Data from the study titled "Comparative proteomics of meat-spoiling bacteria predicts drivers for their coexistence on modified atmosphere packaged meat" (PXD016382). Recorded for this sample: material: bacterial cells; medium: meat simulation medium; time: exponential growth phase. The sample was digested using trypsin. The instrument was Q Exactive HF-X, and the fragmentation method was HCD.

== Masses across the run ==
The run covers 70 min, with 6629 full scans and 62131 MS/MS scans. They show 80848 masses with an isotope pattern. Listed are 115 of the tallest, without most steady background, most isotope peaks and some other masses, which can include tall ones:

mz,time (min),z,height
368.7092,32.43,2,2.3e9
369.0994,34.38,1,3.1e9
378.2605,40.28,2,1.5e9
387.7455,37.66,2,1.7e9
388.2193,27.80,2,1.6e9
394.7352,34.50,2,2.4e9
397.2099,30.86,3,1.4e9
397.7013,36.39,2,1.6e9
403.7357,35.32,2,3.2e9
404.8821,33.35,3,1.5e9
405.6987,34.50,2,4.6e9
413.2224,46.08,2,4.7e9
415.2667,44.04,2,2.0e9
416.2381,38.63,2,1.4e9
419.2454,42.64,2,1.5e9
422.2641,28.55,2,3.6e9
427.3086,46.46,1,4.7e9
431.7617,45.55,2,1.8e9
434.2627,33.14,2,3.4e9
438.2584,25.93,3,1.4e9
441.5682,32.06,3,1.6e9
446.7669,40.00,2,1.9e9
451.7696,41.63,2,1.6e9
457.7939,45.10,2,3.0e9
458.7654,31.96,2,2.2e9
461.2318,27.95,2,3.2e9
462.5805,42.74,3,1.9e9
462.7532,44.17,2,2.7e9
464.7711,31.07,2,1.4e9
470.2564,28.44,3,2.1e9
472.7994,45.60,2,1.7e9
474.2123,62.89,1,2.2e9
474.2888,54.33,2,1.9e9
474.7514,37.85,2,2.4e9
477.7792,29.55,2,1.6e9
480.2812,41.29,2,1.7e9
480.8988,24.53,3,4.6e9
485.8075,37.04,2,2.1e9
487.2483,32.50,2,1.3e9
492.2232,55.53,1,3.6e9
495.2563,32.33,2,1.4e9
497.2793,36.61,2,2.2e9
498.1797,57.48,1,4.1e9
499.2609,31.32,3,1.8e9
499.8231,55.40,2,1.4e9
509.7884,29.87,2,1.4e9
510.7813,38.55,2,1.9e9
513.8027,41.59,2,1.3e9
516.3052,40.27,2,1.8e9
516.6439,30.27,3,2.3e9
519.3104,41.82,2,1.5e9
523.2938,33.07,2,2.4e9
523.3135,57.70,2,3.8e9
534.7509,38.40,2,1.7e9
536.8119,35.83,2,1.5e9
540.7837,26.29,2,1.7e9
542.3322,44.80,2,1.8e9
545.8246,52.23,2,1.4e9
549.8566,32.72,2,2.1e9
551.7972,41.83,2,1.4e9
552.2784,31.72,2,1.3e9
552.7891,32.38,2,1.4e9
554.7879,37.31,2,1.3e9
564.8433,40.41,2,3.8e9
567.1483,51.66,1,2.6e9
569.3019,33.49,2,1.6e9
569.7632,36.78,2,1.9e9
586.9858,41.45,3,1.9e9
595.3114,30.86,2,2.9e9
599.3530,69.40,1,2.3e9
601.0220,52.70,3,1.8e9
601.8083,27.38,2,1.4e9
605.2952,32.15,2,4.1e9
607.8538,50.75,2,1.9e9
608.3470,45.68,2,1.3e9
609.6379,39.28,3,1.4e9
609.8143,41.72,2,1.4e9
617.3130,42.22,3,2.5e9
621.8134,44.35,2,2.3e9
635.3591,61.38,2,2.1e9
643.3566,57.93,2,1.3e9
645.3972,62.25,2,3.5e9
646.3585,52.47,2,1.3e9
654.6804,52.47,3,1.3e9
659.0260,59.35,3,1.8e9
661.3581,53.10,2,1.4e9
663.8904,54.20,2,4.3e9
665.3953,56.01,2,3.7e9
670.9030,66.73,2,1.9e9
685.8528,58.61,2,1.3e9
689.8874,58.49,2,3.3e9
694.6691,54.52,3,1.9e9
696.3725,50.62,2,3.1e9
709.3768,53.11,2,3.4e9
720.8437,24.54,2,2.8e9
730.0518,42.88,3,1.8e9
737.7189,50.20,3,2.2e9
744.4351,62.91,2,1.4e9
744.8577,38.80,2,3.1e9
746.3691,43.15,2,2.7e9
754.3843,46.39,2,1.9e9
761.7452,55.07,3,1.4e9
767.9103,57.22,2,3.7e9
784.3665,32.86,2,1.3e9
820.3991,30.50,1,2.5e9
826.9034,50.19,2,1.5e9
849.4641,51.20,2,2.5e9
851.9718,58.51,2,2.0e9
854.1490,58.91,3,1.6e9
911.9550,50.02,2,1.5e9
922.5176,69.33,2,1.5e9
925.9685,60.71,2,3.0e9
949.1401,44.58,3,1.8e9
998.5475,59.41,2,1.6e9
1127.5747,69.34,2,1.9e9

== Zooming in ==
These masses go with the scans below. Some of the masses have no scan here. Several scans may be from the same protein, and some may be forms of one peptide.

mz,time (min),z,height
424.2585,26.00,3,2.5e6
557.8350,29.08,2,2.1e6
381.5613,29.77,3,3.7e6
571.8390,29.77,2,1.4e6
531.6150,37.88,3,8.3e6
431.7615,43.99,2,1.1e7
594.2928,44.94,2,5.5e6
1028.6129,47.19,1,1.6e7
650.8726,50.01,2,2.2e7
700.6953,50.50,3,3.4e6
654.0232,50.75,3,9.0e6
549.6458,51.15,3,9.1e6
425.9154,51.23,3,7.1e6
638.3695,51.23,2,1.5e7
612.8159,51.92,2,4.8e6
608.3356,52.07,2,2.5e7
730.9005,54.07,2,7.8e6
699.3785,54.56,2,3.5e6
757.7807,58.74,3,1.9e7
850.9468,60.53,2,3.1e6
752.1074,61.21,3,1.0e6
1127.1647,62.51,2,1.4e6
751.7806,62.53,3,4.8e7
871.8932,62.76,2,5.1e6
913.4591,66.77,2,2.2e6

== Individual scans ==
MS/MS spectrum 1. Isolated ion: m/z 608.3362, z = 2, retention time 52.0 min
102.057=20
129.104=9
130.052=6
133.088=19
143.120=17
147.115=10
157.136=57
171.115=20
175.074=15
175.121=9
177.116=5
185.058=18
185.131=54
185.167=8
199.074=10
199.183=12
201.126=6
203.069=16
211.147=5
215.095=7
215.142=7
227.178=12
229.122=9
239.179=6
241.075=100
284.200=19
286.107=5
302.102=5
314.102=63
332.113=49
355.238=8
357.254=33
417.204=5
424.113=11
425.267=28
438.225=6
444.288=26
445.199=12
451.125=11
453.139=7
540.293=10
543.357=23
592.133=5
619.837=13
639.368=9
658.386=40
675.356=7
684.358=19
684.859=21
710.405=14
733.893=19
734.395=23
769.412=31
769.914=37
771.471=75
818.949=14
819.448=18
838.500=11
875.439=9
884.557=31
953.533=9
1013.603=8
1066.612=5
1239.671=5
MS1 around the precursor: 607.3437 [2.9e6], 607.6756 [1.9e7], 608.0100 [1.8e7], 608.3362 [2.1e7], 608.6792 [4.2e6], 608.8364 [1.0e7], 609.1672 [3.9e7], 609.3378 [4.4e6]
Proposed sequence: DSEILDVSPIK (almost certain)
Source protein: YceD family protein (RAK27_15860, A0AAW9K9A7)
Ion assignments:
| m/z | ion |
|---|---|
| 102.057 | imm(E) |
| 129.104 | y1-H2O |
| 147.115 | y1 |
| 175.074 | a2 |
| 185.058 | b2-H2O |
| 203.069 | b2 |
| 314.102 | b3-H2O |
| 332.113 | b3 |
| 357.254 | y3 |
| 417.204 | a4 |
| 444.288 | y4 |
| 445.199 | b4 |
| 543.357 | y5 |
| 658.386 | y6 |
| 771.471 | y7 |
| 884.557 | y8 |
| 1013.603 | y9 |
Looks chimeric with: ALVAVEGDIDKAVDHLR (3+, m/z 607.68): y1 175.121, b2 185.131, b3 284.200, b4 355.238, y3 425.267, y4 540.293, y5 639.368, y6 710.405, y7 838.500, y8 953.533, y9 1066.612

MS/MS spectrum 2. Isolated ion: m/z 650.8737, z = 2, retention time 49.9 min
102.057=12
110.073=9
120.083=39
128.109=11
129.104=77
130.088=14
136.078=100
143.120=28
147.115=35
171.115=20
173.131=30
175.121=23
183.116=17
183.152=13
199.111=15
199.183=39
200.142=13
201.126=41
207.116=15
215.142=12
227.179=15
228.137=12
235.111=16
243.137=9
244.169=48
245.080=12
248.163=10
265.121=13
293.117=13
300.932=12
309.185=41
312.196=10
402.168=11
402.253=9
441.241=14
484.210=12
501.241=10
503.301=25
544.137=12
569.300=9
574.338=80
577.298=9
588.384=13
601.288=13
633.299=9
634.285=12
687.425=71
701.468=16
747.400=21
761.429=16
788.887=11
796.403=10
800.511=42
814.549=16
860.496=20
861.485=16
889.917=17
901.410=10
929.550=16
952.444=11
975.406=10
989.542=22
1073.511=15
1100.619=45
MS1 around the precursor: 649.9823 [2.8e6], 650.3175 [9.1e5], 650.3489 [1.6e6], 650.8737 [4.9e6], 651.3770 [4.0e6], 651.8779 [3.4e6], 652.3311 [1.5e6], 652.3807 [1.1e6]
Proposed sequence: VTGNELIATLNR (almost certain)
Source protein: CCA-adding enzyme (cca, A0AAW9JY30)
Ion assignments:
| m/z | ion |
|---|---|
| 102.057 | imm(E) |
| 173.131 | a2 |
| 175.121 | y1 |
| 183.116 | b2-H2O |
| 201.126 | b2 |
| 402.168 | internal TGNE |
| 402.253 | y3 |
| 484.210 | b5-NH3 |
| 501.241 | b5 |
| 503.301 | y4 |
| 574.338 | y5 |
| 687.425 | y6 |
| 800.511 | y7 |
| 929.550 | y8 |
| 1100.619 | y10 |
Looks chimeric with: DEDKLILNLTK (2+, m/z 651.38): y1 147.115, b2 245.080, y2 248.163, y5 588.384, b5 601.288, y6 701.468, y7 814.549

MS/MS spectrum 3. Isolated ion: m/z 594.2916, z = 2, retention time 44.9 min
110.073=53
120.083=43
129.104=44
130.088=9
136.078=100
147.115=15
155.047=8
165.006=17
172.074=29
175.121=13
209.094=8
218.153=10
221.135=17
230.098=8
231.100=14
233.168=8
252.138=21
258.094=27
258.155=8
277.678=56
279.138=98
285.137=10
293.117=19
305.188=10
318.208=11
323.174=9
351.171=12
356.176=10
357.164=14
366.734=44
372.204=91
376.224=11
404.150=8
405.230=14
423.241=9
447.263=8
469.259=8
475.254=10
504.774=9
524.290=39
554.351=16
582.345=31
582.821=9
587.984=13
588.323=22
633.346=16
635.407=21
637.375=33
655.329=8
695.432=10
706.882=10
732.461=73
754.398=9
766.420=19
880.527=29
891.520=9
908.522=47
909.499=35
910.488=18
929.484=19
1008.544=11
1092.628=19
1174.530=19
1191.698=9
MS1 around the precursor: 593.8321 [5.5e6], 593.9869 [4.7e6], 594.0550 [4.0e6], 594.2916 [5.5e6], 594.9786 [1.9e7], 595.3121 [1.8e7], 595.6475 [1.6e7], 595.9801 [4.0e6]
Proposed sequence: EEYEITTFR (almost certain)
Source protein: CCA-adding enzyme (cca, A0AAW9JY30)
Ion assignments:
| m/z | ion |
|---|---|
| 120.083 | imm(F) |
| 136.078 | imm(Y) |
| 175.121 | y1 |
| 231.100 | a2 |
| 404.150 | b3-H2O |
| 405.230 | y3-H2O |
| 423.241 | y3 |
| 524.290 | y4 |
| 637.375 | y5 |
| 766.420 | y6 |
| 929.484 | y7 |
Looks chimeric with: GNYPC[Carbamidomethyl]VSSSVPPHLLR (3+, m/z 594.98): b2 172.074, y5 635.407, y6 732.461, y10 1092.628, y11 1191.698

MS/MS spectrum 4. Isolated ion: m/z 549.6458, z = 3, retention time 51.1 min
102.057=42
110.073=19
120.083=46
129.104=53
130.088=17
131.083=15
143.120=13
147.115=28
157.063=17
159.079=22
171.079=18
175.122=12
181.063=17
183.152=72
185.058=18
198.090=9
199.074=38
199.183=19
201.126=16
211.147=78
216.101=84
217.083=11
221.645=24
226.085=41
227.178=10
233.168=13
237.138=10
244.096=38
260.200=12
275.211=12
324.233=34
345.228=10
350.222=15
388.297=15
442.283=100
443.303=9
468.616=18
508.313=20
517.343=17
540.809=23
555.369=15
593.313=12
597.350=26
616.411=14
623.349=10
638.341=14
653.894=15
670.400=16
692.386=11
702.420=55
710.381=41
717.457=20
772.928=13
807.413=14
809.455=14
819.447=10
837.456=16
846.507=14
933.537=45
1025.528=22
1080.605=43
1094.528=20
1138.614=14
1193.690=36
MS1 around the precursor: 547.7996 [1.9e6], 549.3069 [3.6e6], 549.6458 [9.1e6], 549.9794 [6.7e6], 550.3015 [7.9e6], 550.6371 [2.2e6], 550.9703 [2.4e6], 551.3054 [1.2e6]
Proposed sequence: NEPLLFSETVELKK (almost certain)
Source protein: YceD family protein (RAK27_15860, A0AAW9K9A7)
Ion assignments:
| m/z | ion |
|---|---|
| 102.057 | imm(E) |
| 120.083 | imm(F) |
| 129.104 | y1-H2O |
| 130.088 | y1-NH3 |
| 147.115 | y1 |
| 216.101 | a2 |
| 226.085 | b2-H2O |
| 244.096 | b2 |
| 275.211 | y2 |
| 324.233 | internal PLL |
| 388.297 | y3 |
| 468.616 | y12 3+ |
| 517.343 | y4 |
| 540.809 | y9 2+ |
| 597.350 | y10 2+ |
| 616.411 | y5 |
| 653.894 | y11 2+ |
| 702.420 | y12 2+ |
| 717.457 | y6 |
| 846.507 | y7 |
| 933.537 | y8 |
| 1080.605 | y9 |
| 1193.690 | y10 |
Looks chimeric with: TGLVHISEVSDTFIK (3+, m/z 549.30): b2 159.079, y2 260.200, y5 623.349, y6 710.381, y7 809.455, b8 837.456, y9 1025.528, y10 1138.614

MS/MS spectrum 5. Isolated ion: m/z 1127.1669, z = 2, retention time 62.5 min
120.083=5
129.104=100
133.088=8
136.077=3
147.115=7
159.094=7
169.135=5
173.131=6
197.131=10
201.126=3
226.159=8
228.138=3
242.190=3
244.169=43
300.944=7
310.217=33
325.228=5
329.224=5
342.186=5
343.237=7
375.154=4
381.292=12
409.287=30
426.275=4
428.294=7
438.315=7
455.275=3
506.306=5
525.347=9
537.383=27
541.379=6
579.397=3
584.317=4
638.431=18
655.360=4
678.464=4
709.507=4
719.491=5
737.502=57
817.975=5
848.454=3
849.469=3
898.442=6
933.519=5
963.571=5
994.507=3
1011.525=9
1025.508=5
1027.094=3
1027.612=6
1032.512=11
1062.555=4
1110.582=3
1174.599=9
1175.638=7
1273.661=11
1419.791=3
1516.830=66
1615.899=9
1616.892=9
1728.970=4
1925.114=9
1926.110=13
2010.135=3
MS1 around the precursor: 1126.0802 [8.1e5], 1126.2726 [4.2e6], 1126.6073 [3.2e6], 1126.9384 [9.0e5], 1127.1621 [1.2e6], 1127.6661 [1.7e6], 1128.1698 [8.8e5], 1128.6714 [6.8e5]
Proposed sequence: SLKPVLVPMLIEANEIYVPK (almost certain)
Source protein: YceD family protein (RAK27_15860, A0AAW9K9A7)
Ion assignments:
| m/z | ion |
|---|---|
| 129.104 | y1-H2O |
| 136.077 | imm(Y) |
| 147.115 | y1 |
| 169.135 | internal PV-CO |
| 173.131 | a2 |
| 197.131 | internal PV |
| 201.126 | b2 |
| 226.159 | y2-H2O |
| 242.190 | internal LK |
| 244.169 | y2 |
| 310.217 | internal PVL |
| 325.228 | y3-H2O |
| 329.224 | b3 |
| 342.186 | internal PML |
| 343.237 | y3 |
| 409.287 | internal PVLV |
| 426.275 | b4 |
| 438.315 | internal LKPV |
| 455.275 | internal PMLI |
| 506.306 | y4 |
| 525.347 | b5 |
| 584.317 | internal PMLIE |
| 638.431 | b6 |
| 655.360 | internal PMLIEA |
| 709.507 | a7 |
| 719.491 | b7-H2O |
| 737.502 | b7 |
| 817.975 | b15 2+ |
| 933.519 | y8 |
| 1027.094 | y18 2+ |
| 1062.555 | y9 |
| 1175.638 | y10 |
| 1419.791 | y12 |
| 1516.830 | y13 |
| 1615.899 | y14 |
| 1616.892 | y14 13C |
| 1728.970 | y15 |
| 1925.114 | y17 |
| 1926.110 | y17 13C |
| 2010.135 | b18 |

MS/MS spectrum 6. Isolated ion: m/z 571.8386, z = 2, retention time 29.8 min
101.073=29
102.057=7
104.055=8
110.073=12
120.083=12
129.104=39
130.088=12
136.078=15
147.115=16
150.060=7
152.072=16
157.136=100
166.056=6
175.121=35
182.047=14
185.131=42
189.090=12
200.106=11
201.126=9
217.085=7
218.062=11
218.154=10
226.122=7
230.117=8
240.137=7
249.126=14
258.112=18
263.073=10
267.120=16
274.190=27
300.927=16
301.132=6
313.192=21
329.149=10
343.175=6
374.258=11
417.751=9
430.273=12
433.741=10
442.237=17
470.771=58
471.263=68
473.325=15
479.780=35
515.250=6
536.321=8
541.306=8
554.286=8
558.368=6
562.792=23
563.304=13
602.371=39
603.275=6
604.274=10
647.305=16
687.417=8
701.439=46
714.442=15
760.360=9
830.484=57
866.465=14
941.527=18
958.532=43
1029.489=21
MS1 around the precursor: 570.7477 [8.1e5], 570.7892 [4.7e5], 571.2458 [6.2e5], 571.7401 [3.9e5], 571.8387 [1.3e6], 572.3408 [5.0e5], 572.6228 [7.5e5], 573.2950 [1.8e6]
Proposed sequence: AIQEVEVAKR (almost certain)
Source protein: CCA-adding enzyme (cca, A0AAW9JY30)
Ion assignments:
| m/z | ion |
|---|---|
| 101.073 | imm(Q) |
| 102.057 | imm(E) |
| 157.136 | a2 |
| 175.121 | y1 |
| 185.131 | b2 |
| 230.117 | internal QE-CO |
| 258.112 | internal QE |
| 313.192 | b3 |
| 374.258 | y3 |
| 442.237 | b4 |
| 470.771 | y8-H2O 2+ |
| 471.263 | y8-NH3 2+ |
| 473.325 | y4 |
| 479.780 | y8 2+ |
| 536.321 | y9 2+ |
| 541.306 | b5 |
| 602.371 | y5 |
| 701.439 | y6 |
| 830.484 | y7 |
| 941.527 | y8-NH3 |

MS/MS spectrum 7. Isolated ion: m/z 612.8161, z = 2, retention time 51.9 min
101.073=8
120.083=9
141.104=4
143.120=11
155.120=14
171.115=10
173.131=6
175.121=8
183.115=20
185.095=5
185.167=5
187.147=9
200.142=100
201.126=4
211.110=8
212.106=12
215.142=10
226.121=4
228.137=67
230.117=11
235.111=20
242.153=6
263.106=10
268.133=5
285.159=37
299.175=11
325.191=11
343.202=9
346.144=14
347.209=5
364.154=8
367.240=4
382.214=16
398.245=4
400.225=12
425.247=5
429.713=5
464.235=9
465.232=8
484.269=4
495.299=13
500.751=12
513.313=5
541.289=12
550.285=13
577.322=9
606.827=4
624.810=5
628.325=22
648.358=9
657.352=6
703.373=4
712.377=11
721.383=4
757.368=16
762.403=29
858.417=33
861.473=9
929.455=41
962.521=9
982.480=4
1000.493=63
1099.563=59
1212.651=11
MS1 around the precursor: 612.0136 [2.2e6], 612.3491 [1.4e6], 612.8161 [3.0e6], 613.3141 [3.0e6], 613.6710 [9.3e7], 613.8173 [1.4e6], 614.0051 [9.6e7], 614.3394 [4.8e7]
Proposed sequence: DFTVNALAMSR (almost certain)
Source protein: CCA-adding enzyme (cca, A0AAW9JY30)
Ion assignments:
| m/z | ion |
|---|---|
| 120.083 | imm(F) |
| 175.121 | y1 |
| 235.111 | a2 |
| 263.106 | b2 |
| 346.144 | b3-H2O |
| 364.154 | b3 |
| 464.235 | y4 |
| 577.322 | y5 |
| 648.358 | y6 |
| 762.403 | y7 |
| 861.473 | y8 |
| 962.521 | y9 |
Looks chimeric with: NLGIQTIVAATESGHTAR (3+, m/z 613.67): b2 228.137, b3 285.159, y3 347.209, b4 398.245, y4 484.269, y5 541.289, y6 628.325, y7 757.368, y8 858.417, y9 929.455, y10 1000.493, y11 1099.563, y12 1212.651

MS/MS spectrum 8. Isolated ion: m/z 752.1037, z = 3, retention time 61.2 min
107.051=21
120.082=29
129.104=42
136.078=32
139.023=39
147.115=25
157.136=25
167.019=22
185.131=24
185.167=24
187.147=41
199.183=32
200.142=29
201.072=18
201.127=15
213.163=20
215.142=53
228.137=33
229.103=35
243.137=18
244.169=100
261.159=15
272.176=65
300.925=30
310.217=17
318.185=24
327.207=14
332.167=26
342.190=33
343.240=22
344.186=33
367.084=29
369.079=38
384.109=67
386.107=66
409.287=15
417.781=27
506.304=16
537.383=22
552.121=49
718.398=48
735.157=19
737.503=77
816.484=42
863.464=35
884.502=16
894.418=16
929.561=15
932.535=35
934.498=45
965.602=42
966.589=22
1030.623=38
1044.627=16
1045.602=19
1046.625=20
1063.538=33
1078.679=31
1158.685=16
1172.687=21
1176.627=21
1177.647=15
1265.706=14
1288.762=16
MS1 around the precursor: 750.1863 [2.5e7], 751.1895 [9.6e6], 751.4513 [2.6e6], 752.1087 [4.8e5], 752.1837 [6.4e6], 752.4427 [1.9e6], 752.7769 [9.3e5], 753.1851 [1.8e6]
Against scan 5, this peptide measures about 0.97 Da heavier. The peaks in common include scan 5's b2, b7, y1, y2, y3 and y4. Shifted by that mass: scan 5's y8 to 934.498, y9 to 1063.538, y10 to 1176.627.
Proposed sequence: SLKPVLVPMLIEAN[Deamidated]EIYVPK (highly likely)
Source protein: YceD family protein (RAK27_15860, A0AAW9K9A7)
Ion assignments:
| m/z | ion |
|---|---|
| 129.104 | y1-H2O |
| 136.078 | imm(Y) |
| 147.115 | y1 |
| 201.127 | b2 |
| 244.169 | y2 |
| 310.217 | internal PVL |
| 342.190 | internal PML |
| 343.240 | y3 |
| 409.287 | internal PVLV |
| 417.781 | b8 2+ |
| 506.304 | y4 |
| 737.503 | b7 |
| 863.464 | y7 |
| 934.498 | y8 |
| 965.602 | b9 |
| 1045.602 | b19-H2O 2+ |
| 1063.538 | y9 |
| 1078.679 | b10 |
| 1176.627 | y10 |

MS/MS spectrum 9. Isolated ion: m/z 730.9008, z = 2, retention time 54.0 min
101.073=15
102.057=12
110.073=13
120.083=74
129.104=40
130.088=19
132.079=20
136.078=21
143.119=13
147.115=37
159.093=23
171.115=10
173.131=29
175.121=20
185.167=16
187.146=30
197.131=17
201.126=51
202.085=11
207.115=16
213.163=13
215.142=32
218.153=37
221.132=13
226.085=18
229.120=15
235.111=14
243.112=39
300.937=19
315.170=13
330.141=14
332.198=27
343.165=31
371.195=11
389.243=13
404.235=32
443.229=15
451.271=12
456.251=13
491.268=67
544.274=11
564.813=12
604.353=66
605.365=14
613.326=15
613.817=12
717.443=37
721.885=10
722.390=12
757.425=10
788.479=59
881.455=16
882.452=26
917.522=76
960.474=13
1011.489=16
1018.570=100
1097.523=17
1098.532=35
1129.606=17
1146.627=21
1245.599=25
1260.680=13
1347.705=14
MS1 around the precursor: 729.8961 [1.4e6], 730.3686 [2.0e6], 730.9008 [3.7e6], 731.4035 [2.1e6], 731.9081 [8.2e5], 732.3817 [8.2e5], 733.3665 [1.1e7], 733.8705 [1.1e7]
Proposed sequence: LSNQTEAILSWAK (almost certain)
Source protein: CCA-adding enzyme (cca, A0AAW9JY30)
Ion assignments:
| m/z | ion |
|---|---|
| 101.073 | imm(Q) |
| 102.057 | imm(E) |
| 129.104 | y1-H2O |
| 130.088 | y1-NH3 |
| 147.115 | y1 |
| 159.093 | imm(W) |
| 173.131 | a2 |
| 201.126 | b2 |
| 202.085 | internal SN |
| 218.153 | y2 |
| 243.112 | internal NQ |
| 315.170 | b3 |
| 404.235 | y3 |
| 443.229 | b4 |
| 491.268 | y4 |
| 544.274 | b5 |
| 564.813 | y10-H2O 2+ |
| 604.353 | y5 |
| 717.443 | y6 |
| 722.390 | parent-NH3 2+ |
| 788.479 | y7 |
| 917.522 | y8 |
| 1018.570 | y9 |
| 1129.606 | y10-NH3 |
| 1146.627 | y10 |
| 1260.680 | y11 |
| 1347.705 | y12 |

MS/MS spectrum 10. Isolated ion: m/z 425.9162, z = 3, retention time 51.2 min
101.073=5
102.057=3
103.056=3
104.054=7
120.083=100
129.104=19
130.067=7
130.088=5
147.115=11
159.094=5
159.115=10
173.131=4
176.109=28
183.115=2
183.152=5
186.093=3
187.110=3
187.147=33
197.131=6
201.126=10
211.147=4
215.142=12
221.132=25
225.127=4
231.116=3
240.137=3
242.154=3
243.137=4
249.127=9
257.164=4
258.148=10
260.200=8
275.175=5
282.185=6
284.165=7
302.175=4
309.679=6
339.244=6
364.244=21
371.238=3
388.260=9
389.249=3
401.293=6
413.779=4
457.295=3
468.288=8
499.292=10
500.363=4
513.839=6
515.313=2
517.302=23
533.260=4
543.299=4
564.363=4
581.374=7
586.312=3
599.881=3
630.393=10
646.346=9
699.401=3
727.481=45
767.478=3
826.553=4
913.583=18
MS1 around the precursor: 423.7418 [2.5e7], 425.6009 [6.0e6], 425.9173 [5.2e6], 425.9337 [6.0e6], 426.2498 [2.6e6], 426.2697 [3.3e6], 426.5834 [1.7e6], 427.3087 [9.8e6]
Proposed sequence: MKWSLIELQK (highly likely); else MKWSLLELQK (less likely)
Source protein: YceD family protein (RAK27_15860, A0AAW9K9A7)
Ion assignments (best match):
| m/z | ion |
|---|---|
| 101.073 | imm(Q) |
| 102.057 | imm(E) |
| 104.054 | imm(M) |
| 129.104 | y1-H2O |
| 130.088 | y1-NH3 |
| 147.115 | y1 |
| 159.094 | imm(W) |
| 257.164 | y2-H2O |
| 258.148 | y2-NH3 |
| 275.175 | y2 |
| 388.260 | y3 |
| 499.292 | y4-H2O |
| 517.302 | y4 |
| 533.260 | b4 |
| 630.393 | y5 |
| 646.346 | b5 |

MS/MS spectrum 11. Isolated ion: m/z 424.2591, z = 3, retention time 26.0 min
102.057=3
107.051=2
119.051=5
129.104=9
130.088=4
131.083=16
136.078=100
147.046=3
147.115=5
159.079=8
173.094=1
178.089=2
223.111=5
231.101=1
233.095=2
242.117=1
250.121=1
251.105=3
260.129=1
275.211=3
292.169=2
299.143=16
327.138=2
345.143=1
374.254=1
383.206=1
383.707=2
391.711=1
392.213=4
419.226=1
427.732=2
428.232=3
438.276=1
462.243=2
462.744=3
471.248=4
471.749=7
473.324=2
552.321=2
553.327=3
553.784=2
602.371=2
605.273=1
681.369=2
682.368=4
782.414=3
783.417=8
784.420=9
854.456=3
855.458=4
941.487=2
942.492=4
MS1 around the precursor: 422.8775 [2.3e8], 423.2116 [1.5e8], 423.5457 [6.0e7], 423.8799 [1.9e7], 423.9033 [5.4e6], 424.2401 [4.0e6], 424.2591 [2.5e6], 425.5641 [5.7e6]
Relative to scan 6, this peptide measures about 128.09 Da heavier. The peaks in common include scan 6's y3, y4 and y5.
Proposed sequence: KAIQEVEVAKR (highly likely)
Source protein: CCA-adding enzyme (cca, A0AAW9JY30)
Ion assignments:
| m/z | ion |
|---|---|
| 374.254 | y3 |
| 471.248 | y8-NH3 2+ |
| 473.324 | y4 |
| 552.321 | b5-H2O |
| 602.371 | y5 |
| 941.487 | y8-NH3 |

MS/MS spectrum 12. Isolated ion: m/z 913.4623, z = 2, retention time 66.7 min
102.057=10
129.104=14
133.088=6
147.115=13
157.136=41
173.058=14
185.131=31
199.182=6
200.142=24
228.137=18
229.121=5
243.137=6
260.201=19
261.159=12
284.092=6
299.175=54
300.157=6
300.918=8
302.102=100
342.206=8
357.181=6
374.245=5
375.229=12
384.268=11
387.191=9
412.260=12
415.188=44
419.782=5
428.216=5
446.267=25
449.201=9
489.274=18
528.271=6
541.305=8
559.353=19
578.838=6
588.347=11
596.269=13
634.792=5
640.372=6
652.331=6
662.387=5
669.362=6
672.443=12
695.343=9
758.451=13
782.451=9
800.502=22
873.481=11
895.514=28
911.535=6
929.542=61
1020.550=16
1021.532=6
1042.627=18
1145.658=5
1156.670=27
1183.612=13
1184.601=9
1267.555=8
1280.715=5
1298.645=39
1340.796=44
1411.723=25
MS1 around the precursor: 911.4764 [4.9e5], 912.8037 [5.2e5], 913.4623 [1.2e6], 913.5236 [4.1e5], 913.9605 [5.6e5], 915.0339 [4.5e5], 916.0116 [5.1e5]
Proposed sequence: DGEIIDYFDGLVDLNK (almost certain)
Source protein: CCA-adding enzyme (cca, A0AAW9JY30)
Ion assignments:
| m/z | ion |
|---|---|
| 102.057 | imm(E) |
| 129.104 | y1-H2O |
| 147.115 | y1 |
| 173.058 | b2 |
| 261.159 | y2 |
| 284.092 | b3-H2O |
| 300.157 | internal GEI |
| 302.102 | b3 |
| 342.206 | internal IID |
| 374.245 | y3 |
| 387.191 | a4 |
| 415.188 | b4 |
| 489.274 | y4 |
| 528.271 | b5 |
| 588.347 | y5 |
| 758.451 | y7 |
| 873.481 | y8 |
| 1020.550 | y9 |
| 1183.612 | y10 |
| 1298.645 | y11 |
| 1411.723 | y12 |

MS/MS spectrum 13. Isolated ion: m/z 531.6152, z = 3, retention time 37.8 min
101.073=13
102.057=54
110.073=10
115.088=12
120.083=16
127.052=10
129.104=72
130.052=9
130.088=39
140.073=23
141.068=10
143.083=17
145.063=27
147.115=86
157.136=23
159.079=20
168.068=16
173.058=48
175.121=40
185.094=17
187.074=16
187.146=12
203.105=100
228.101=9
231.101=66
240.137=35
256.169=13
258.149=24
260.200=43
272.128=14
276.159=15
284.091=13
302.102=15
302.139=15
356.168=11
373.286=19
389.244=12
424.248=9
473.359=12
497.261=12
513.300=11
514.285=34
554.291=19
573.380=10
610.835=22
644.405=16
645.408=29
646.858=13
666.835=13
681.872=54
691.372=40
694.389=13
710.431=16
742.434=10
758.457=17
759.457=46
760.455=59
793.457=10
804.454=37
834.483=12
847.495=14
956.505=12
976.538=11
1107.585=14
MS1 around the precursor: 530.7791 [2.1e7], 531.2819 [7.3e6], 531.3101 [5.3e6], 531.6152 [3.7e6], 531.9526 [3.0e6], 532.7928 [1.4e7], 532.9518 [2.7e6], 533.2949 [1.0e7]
Proposed sequence: TEAAIMEHHALLEK (almost certain)
Source protein: CCA-adding enzyme (cca, A0AAW9JY30)
Ion assignments:
| m/z | ion |
|---|---|
| 102.057 | imm(E) |
| 110.073 | imm(H) |
| 129.104 | y1-H2O |
| 130.088 | y1-NH3 |
| 147.115 | y1 |
| 203.105 | a2 |
| 231.101 | b2 |
| 256.169 | internal AAI |
| 258.149 | y2-H2O |
| 272.128 | internal EAA |
| 276.159 | y2 |
| 302.139 | b3 |
| 389.244 | y3 |
| 424.248 | y7 2+ |
| 554.291 | y9 2+ |
| 610.835 | y10 2+ |
| 681.872 | y12 2+ |
| 710.431 | y6 |
| 847.495 | y7 |
| 976.538 | y8 |
| 1107.585 | y9 |

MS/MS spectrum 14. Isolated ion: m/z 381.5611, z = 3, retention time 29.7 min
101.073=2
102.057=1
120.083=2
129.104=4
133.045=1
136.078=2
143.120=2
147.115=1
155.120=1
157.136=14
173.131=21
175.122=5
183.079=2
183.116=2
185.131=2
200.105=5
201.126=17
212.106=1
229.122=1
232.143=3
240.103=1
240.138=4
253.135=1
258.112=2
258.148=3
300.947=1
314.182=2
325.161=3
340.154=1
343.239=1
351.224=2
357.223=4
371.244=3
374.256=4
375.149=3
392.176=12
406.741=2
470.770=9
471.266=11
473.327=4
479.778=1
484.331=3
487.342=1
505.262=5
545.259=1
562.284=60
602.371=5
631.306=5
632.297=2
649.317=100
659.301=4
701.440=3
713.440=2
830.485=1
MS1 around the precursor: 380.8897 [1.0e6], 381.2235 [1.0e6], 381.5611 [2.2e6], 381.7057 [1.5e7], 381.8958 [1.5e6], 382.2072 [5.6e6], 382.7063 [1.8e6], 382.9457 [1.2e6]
The same neutral mass as scan 6, in a different charge state and at about the same time. Recurring here: that scan's b2, y1, y3, y4, y5, y6, y7 and y8 2+.
Proposed sequence: AIQEVEVAKR (almost certain)
Source protein: CCA-adding enzyme (cca, A0AAW9JY30)
Ion assignments:
| m/z | ion |
|---|---|
| 101.073 | imm(Q) |
| 102.057 | imm(E) |
| 157.136 | a2 |
| 175.122 | y1 |
| 185.131 | b2 |
| 351.224 | y6 2+ |
| 374.256 | y3 |
| 406.741 | y7-H2O 2+ |
| 470.770 | y8-H2O 2+ |
| 471.266 | y8-NH3 2+ |
| 473.327 | y4 |
| 479.778 | y8 2+ |
| 602.371 | y5 |
| 701.440 | y6 |
| 830.485 | y7 |
Looks chimeric with: ISGLC[Carbamidomethyl]GR (2+, m/z 381.70): b2 201.126, y2 232.143, b3 258.148, y3 392.176, y4 505.262, y5 562.284, y6 649.317

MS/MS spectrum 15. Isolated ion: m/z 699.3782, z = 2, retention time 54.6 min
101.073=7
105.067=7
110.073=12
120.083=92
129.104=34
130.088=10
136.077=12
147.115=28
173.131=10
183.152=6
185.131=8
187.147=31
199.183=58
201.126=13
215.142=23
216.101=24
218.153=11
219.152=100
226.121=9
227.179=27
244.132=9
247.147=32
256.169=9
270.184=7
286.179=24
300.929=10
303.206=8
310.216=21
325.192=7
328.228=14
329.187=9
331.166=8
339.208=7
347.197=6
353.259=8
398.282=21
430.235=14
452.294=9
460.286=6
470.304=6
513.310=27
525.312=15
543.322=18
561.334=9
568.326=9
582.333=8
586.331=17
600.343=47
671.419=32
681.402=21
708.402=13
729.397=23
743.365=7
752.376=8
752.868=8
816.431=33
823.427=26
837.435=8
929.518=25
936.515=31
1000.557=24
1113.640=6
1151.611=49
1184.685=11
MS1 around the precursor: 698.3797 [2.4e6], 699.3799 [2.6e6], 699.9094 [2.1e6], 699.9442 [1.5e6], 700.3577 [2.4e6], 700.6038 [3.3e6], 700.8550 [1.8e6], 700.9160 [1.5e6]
Proposed sequence: FVSQLDFTLEAK (almost certain)
Source protein: CCA-adding enzyme (cca, A0AAW9JY30)
Ion assignments:
| m/z | ion |
|---|---|
| 101.073 | imm(Q) |
| 120.083 | imm(F) |
| 129.104 | y1-H2O |
| 130.088 | y1-NH3 |
| 147.115 | y1 |
| 201.126 | y2-NH3 |
| 218.153 | y2 |
| 219.152 | a2 |
| 247.147 | b2 |
| 329.187 | y3-H2O |
| 347.197 | y3 |
| 460.286 | y4 |
| 543.322 | y5-H2O |
| 561.334 | y5 |
| 708.402 | y6 |
| 823.427 | y7 |
| 936.515 | y8 |
| 1151.611 | y10 |

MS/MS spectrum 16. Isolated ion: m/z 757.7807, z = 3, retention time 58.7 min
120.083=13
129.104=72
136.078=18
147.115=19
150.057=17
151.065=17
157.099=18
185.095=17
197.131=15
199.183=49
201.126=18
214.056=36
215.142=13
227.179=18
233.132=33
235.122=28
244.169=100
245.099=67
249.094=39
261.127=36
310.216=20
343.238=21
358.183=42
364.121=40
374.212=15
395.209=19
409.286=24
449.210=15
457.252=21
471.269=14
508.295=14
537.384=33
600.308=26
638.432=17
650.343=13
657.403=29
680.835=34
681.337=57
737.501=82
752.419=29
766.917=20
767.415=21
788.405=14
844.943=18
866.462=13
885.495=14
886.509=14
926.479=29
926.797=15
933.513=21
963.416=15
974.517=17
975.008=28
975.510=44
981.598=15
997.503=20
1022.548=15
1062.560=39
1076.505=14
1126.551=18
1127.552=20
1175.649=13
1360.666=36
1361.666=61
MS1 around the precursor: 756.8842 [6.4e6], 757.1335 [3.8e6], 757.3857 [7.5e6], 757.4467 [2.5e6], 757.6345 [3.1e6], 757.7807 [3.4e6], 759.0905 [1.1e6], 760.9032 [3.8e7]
Proposed sequence: SLKPVLVPM[Oxidation]LIEANEIYVPK selected as M+2 (almost certain)
Source protein: YceD family protein (RAK27_15860, A0AAW9K9A7)
Ion assignments:
| m/z | ion |
|---|---|
| 129.104 | y1-H2O |
| 136.078 | imm(Y) |
| 147.115 | y1 |
| 201.126 | b2 |
| 244.169 | y2 |
| 310.216 | internal PVL |
| 343.238 | y3 |
| 358.183 | internal PM[Oxidation]L |
| 409.286 | internal PVLV |
| 457.252 | internal LVPM[Oxidation] |
| 471.269 | internal PM[Oxidation]LI |
| 638.432 | b6 |
| 737.501 | b7 |
| 766.917 | y13 2+ |
| 767.415 | y13 2+ 13C |
| 933.513 | y8 |
| 981.598 | b9 |
| 1062.560 | y9 |
| 1175.649 | y10 |

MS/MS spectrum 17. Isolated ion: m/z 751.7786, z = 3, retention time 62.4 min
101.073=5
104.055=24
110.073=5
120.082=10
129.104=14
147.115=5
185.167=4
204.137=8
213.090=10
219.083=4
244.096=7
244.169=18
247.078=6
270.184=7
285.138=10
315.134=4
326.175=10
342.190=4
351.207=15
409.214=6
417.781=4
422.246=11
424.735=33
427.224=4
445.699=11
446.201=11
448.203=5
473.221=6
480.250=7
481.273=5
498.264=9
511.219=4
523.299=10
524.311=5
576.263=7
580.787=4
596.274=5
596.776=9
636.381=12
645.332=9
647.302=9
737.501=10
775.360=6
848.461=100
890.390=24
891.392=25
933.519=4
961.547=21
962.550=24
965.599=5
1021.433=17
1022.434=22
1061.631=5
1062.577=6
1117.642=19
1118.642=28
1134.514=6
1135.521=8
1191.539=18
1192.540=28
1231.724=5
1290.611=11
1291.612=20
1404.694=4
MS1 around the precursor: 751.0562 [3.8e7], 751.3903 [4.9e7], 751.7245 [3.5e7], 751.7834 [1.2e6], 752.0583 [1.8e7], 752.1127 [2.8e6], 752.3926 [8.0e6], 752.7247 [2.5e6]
The same neutral mass as scan 5, at another charge and at about the same time. Shared peaks include that scan's b7, y1, y2 and y8.
Proposed sequence: SLKPVLVPMLIEANEIYVPK (highly likely)
Source protein: YceD family protein (RAK27_15860, A0AAW9K9A7)
Ion assignments:
| m/z | ion |
|---|---|
| 104.055 | imm(M) |
| 129.104 | y1-H2O |
| 147.115 | y1 |
| 244.169 | y2 |
| 417.781 | b8 2+ |
| 737.501 | b7 |
| 933.519 | y8 |
| 965.599 | b9 |
Looks chimeric with: FHYGAAQDMLGVIPDLTAFGK (3+, m/z 751.06): y2 204.137, b2 285.138, y3 351.207, y4 422.246, b3 448.203, b5 576.263, y6 636.381, b6 647.302, b7 775.360, y8 848.461, b8 890.390, y9 961.547, b9 1021.433, y11 1117.642, b10 1134.514, b11 1191.539, b12 1290.611

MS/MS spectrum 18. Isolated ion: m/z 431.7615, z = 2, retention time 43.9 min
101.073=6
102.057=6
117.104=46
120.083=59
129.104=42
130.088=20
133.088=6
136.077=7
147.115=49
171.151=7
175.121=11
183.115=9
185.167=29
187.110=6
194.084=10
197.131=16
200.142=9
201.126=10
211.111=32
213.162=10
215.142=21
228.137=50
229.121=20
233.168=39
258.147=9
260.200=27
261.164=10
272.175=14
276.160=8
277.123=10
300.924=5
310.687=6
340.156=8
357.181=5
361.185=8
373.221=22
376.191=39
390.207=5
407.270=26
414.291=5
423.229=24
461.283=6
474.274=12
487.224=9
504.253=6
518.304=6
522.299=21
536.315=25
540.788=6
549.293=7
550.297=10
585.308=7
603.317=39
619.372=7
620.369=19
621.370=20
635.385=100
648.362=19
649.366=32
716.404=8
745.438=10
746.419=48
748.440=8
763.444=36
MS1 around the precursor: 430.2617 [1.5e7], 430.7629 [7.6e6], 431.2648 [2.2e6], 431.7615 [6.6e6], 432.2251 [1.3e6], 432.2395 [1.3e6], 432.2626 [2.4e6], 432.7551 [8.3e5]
Proposed sequence: VQVEFIK (almost certain)
Source protein: CCA-adding enzyme (cca, A0AAW9JY30)
Ion assignments:
| m/z | ion |
|---|---|
| 101.073 | imm(Q) |
| 102.057 | imm(E) |
| 120.083 | imm(F) |
| 129.104 | y1-H2O |
| 130.088 | y1-NH3 |
| 147.115 | y1 |
| 200.142 | a2 |
| 201.126 | internal VE-CO |
| 211.111 | b2-NH3 |
| 228.137 | b2 |
| 229.121 | internal VE |
| 233.168 | internal FI-CO |
| 260.200 | y2 |
| 261.164 | internal FI |
| 277.123 | internal EF |
| 357.181 | internal QVE |
| 373.221 | y6-H2O 2+ |
| 376.191 | internal VEF |
| 390.207 | internal EFI |
| 407.270 | y3 |
| 504.253 | internal QVEF |
| 518.304 | y4-H2O |
| 536.315 | y4 |
| 585.308 | b5-H2O |
| 603.317 | b5 |
| 635.385 | y5 |
| 716.404 | b6 |
| 745.438 | y6-H2O |
| 746.419 | y6-NH3 |
| 763.444 | y6 |

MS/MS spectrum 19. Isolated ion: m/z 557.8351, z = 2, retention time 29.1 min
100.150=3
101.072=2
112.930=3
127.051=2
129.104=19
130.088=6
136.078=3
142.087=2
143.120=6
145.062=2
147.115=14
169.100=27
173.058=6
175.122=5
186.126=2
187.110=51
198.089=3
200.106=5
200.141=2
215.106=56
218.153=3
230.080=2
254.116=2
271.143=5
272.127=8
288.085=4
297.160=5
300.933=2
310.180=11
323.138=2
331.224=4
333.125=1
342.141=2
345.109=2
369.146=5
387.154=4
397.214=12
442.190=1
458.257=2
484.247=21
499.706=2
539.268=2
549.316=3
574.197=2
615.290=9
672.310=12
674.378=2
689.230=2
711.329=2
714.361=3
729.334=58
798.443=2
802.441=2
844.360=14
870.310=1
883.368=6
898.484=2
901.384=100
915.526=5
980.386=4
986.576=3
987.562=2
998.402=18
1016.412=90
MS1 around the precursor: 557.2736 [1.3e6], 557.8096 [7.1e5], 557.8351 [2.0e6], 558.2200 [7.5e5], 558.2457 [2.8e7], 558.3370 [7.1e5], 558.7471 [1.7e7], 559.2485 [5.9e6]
Proposed sequence: KAIQEVEVAK (highly likely)
Source protein: CCA-adding enzyme (cca, A0AAW9JY30)
Ion assignments:
| m/z | ion |
|---|---|
| 101.072 | imm(Q) |
| 129.104 | y1-H2O |
| 130.088 | y1-NH3 |
| 147.115 | y1 |
| 200.141 | b2 |
| 218.153 | y2 |
| 549.316 | parent-NH3 2+ |
| 674.378 | y6 |
| 798.443 | b7 |
| 802.441 | y7 |
| 915.526 | y8 |
| 986.576 | y9 |
Looks chimeric with: VDGDGGMSSYK (2+, m/z 558.24): b2 215.106, b3 272.127, y2 310.180, b4 387.154, y3 397.214, y4 484.247, y5 615.290, y6 672.310, y7 729.334, y8 844.360, y9 901.384, y10 1016.412

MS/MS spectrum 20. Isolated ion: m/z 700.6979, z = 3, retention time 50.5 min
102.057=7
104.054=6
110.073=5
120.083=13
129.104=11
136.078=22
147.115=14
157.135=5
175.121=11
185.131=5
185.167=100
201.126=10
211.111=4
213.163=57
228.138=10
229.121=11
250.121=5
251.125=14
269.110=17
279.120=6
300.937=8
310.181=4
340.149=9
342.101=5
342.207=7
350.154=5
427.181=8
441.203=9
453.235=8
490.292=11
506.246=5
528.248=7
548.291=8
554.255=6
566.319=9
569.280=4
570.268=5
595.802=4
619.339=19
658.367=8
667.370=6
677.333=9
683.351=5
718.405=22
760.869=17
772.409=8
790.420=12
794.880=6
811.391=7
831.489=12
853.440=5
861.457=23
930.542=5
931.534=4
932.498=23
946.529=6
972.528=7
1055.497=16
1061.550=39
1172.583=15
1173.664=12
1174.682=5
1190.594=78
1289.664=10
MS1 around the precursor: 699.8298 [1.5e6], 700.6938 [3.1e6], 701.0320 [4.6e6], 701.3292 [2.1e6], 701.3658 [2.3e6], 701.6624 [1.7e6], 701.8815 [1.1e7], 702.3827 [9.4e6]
Proposed sequence: MHALLTGESDLAALETHYK (almost certain)
Source protein: CCA-adding enzyme (cca, A0AAW9JY30)
Ion assignments:
| m/z | ion |
|---|---|
| 102.057 | imm(E) |
| 104.054 | imm(M) |
| 110.073 | imm(H) |
| 129.104 | y1-H2O |
| 136.078 | imm(Y) |
| 147.115 | y1 |
| 269.110 | b2 |
| 310.181 | y2 |
| 340.149 | b3 |
| 453.235 | b4 |
| 528.248 | b10 2+ |
| 548.291 | y4 |
| 566.319 | b5 |
| 667.370 | b6 |
| 677.333 | y5 |
| 772.409 | y6-H2O |
| 790.420 | y6 |
| 853.440 | b8 |
| 861.457 | y7 |
| 932.498 | y8 |
| 1055.497 | b10 |

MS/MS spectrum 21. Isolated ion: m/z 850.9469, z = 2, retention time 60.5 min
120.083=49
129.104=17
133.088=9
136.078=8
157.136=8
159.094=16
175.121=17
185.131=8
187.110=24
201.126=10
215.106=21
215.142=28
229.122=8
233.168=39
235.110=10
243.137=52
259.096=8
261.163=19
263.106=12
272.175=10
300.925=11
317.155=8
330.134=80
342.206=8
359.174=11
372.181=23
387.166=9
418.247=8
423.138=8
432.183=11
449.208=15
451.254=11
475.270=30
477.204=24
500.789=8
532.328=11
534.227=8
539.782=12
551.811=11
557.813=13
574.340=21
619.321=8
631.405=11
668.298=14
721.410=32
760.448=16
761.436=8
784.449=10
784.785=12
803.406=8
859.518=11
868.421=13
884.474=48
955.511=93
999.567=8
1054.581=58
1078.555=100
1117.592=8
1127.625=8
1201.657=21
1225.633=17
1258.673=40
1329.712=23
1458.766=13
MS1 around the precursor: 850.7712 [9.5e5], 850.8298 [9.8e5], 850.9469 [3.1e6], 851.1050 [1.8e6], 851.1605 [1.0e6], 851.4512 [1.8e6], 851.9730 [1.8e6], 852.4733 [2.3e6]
Proposed sequence: IEEAGFVAYFVGGSVR (almost certain)
Source protein: CCA-adding enzyme (cca, A0AAW9JY30)
Ion assignments:
| m/z | ion |
|---|---|
| 120.083 | imm(F) |
| 136.078 | imm(Y) |
| 175.121 | y1 |
| 187.110 | internal SV |
| 215.142 | a2 |
| 235.110 | internal AY |
| 243.137 | b2 |
| 259.096 | internal EE |
| 372.181 | b3 |
| 418.247 | y4 |
| 475.270 | y5 |
| 574.340 | y6 |
| 721.410 | y7 |
| 884.474 | y8 |
| 955.511 | y9 |
| 1054.581 | y10 |
| 1201.657 | y11 |
| 1258.673 | y12 |
| 1329.712 | y13 |
| 1458.766 | y14 |
Looks chimeric with: DVDFFPLTVNYDEK (2+, m/z 851.41): b2 215.106, b3 330.134, b4 477.204, y5 668.298, y7 868.421, y9 1078.555, y10 1225.633

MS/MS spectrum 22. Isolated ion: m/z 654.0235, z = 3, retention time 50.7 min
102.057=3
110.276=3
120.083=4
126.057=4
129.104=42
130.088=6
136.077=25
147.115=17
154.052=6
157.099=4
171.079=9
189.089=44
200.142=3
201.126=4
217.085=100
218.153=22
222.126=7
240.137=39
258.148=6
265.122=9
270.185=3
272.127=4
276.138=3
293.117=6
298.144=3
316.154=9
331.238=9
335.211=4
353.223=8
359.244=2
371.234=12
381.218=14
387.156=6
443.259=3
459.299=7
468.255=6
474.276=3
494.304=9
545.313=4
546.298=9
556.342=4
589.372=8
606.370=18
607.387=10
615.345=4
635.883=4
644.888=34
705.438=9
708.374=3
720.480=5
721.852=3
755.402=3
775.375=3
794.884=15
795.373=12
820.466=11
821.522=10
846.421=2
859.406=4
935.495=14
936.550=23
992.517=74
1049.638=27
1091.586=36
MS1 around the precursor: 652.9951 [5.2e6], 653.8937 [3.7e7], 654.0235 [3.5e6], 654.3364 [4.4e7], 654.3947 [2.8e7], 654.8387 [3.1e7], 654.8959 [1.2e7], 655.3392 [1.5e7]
Proposed sequence: KPISDVDIATSAFPEEIK (about even); else TGDTRIRAGGNGGTLVSEAK (less likely)
Source protein: CCA-adding enzyme (cca, A0AAW9JY30), if the peptide is right
Ion assignments (best match):
| m/z | ion |
|---|---|
| 120.083 | imm(F) |
| 130.088 | y1-NH3 |
| 147.115 | y1 |
| 371.234 | y3-H2O |
| 615.345 | y5 |
| 755.402 | b7 |

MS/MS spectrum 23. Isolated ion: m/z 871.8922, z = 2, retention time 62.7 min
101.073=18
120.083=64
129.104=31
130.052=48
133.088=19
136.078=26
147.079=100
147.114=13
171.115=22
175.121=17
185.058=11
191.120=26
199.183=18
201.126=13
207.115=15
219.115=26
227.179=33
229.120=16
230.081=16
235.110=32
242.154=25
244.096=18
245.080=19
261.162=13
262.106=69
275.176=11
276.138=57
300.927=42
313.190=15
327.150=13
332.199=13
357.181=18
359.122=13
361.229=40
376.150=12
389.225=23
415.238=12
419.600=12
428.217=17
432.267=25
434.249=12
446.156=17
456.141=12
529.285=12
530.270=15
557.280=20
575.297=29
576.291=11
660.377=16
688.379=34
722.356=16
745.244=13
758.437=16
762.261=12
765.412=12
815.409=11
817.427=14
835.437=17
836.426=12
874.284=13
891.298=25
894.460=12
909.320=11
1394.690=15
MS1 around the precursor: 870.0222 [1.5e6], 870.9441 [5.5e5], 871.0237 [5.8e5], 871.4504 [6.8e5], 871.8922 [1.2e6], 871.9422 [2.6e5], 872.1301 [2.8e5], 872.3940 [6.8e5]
Proposed sequence: FAGLADLFSDNTDNDQ (almost certain)
Source protein: YceD family protein (RAK27_15860, A0AAW9K9A7)
Ion assignments:
| m/z | ion |
|---|---|
| 101.073 | imm(Q) |
| 120.083 | imm(F) |
| 130.052 | y1-NH3 |
| 147.079 | y1 |
| 171.115 | internal GL |
| 191.120 | a2 |
| 201.126 | internal DL-CO |
| 207.115 | internal FS-CO |
| 219.115 | b2 |
| 229.120 | internal DL |
| 230.081 | internal DN |
| 235.110 | internal FS |
| 242.154 | internal AGL |
| 244.096 | y2-H2O |
| 245.080 | y2-NH3 |
| 261.162 | internal LF |
| 262.106 | y2 |
| 276.138 | b3 |
| 313.190 | internal AGLA |
| 357.181 | internal GLAD |
| 359.122 | y3-NH3 |
| 361.229 | a4 |
| 376.150 | y3 |
| 389.225 | b4 |
| 446.156 | internal DNTD |
| 557.280 | b6-H2O |
| 575.297 | b6 |
| 660.377 | a7 |
| 688.379 | b7 |
| 817.427 | b8-H2O |
| 835.437 | b8 |
| 891.298 | y8-NH3 |

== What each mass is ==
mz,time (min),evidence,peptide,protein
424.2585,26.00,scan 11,KAIQEVEVAKR,cca
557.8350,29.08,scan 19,KAIQEVEVAK,cca
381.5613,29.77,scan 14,AIQEVEVAKR,cca
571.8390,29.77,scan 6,AIQEVEVAKR,cca
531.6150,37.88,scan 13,TEAAIMEHHALLEK,cca
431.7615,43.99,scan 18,VQVEFIK,cca
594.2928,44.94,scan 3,EEYEITTFR,cca
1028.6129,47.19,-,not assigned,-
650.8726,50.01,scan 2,VTGNELIATLNR,cca
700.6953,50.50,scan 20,MHALLTGESDLAALETHYK,cca
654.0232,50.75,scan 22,KPISDVDIATSAFPEEIK (uncertain),"cca, if the peptide is right"
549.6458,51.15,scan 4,NEPLLFSETVELKK,YceD family protein (A0AAW9K9A7)
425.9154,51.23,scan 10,MKWSLIELQK,YceD family protein (A0AAW9K9A7)
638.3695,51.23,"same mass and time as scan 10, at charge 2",MKWSLIELQK,YceD family protein (A0AAW9K9A7)
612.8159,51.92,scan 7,DFTVNALAMSR,cca
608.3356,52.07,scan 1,DSEILDVSPIK,YceD family protein (A0AAW9K9A7)
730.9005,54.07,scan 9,LSNQTEAILSWAK,cca
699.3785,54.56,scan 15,FVSQLDFTLEAK,cca
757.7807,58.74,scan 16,SLKPVLVPM[Oxidation]LIEANEIYVPK selected as M+2,YceD family protein (A0AAW9K9A7)
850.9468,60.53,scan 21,IEEAGFVAYFVGGSVR,cca
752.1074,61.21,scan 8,SLKPVLVPMLIEAN[Deamidated]EIYVPK,YceD family protein (A0AAW9K9A7)
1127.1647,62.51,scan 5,SLKPVLVPMLIEANEIYVPK,YceD family protein (A0AAW9K9A7)
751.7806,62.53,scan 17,SLKPVLVPMLIEANEIYVPK,YceD family protein (A0AAW9K9A7)
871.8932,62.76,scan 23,FAGLADLFSDNTDNDQ,YceD family protein (A0AAW9K9A7)
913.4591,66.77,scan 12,DGEIIDYFDGLVDLNK,cca

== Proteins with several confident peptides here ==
- Scans 1, 4, 5, 8, 10, 16, 17 and 23: 5 peptides of YceD family protein (RAK27_15860, A0AAW9K9A7). These scans cover residues 1-10, 13-26, 32-42, 71-90 and 171-186 of its 186 residues.
- Scans 2, 3, 6, 7, 9, 11, 12, 13, 14, 15, 18, 19, 20 and 21: 13 peptides of CCA-adding enzyme (cca, A0AAW9JY30). These scans cover residues 17-32, 78-86, 114-140, 166-191, 197-203, 279-289, 318-336, 348-359 and 381-393 of its 397 residues. Scan 22 may belong here too.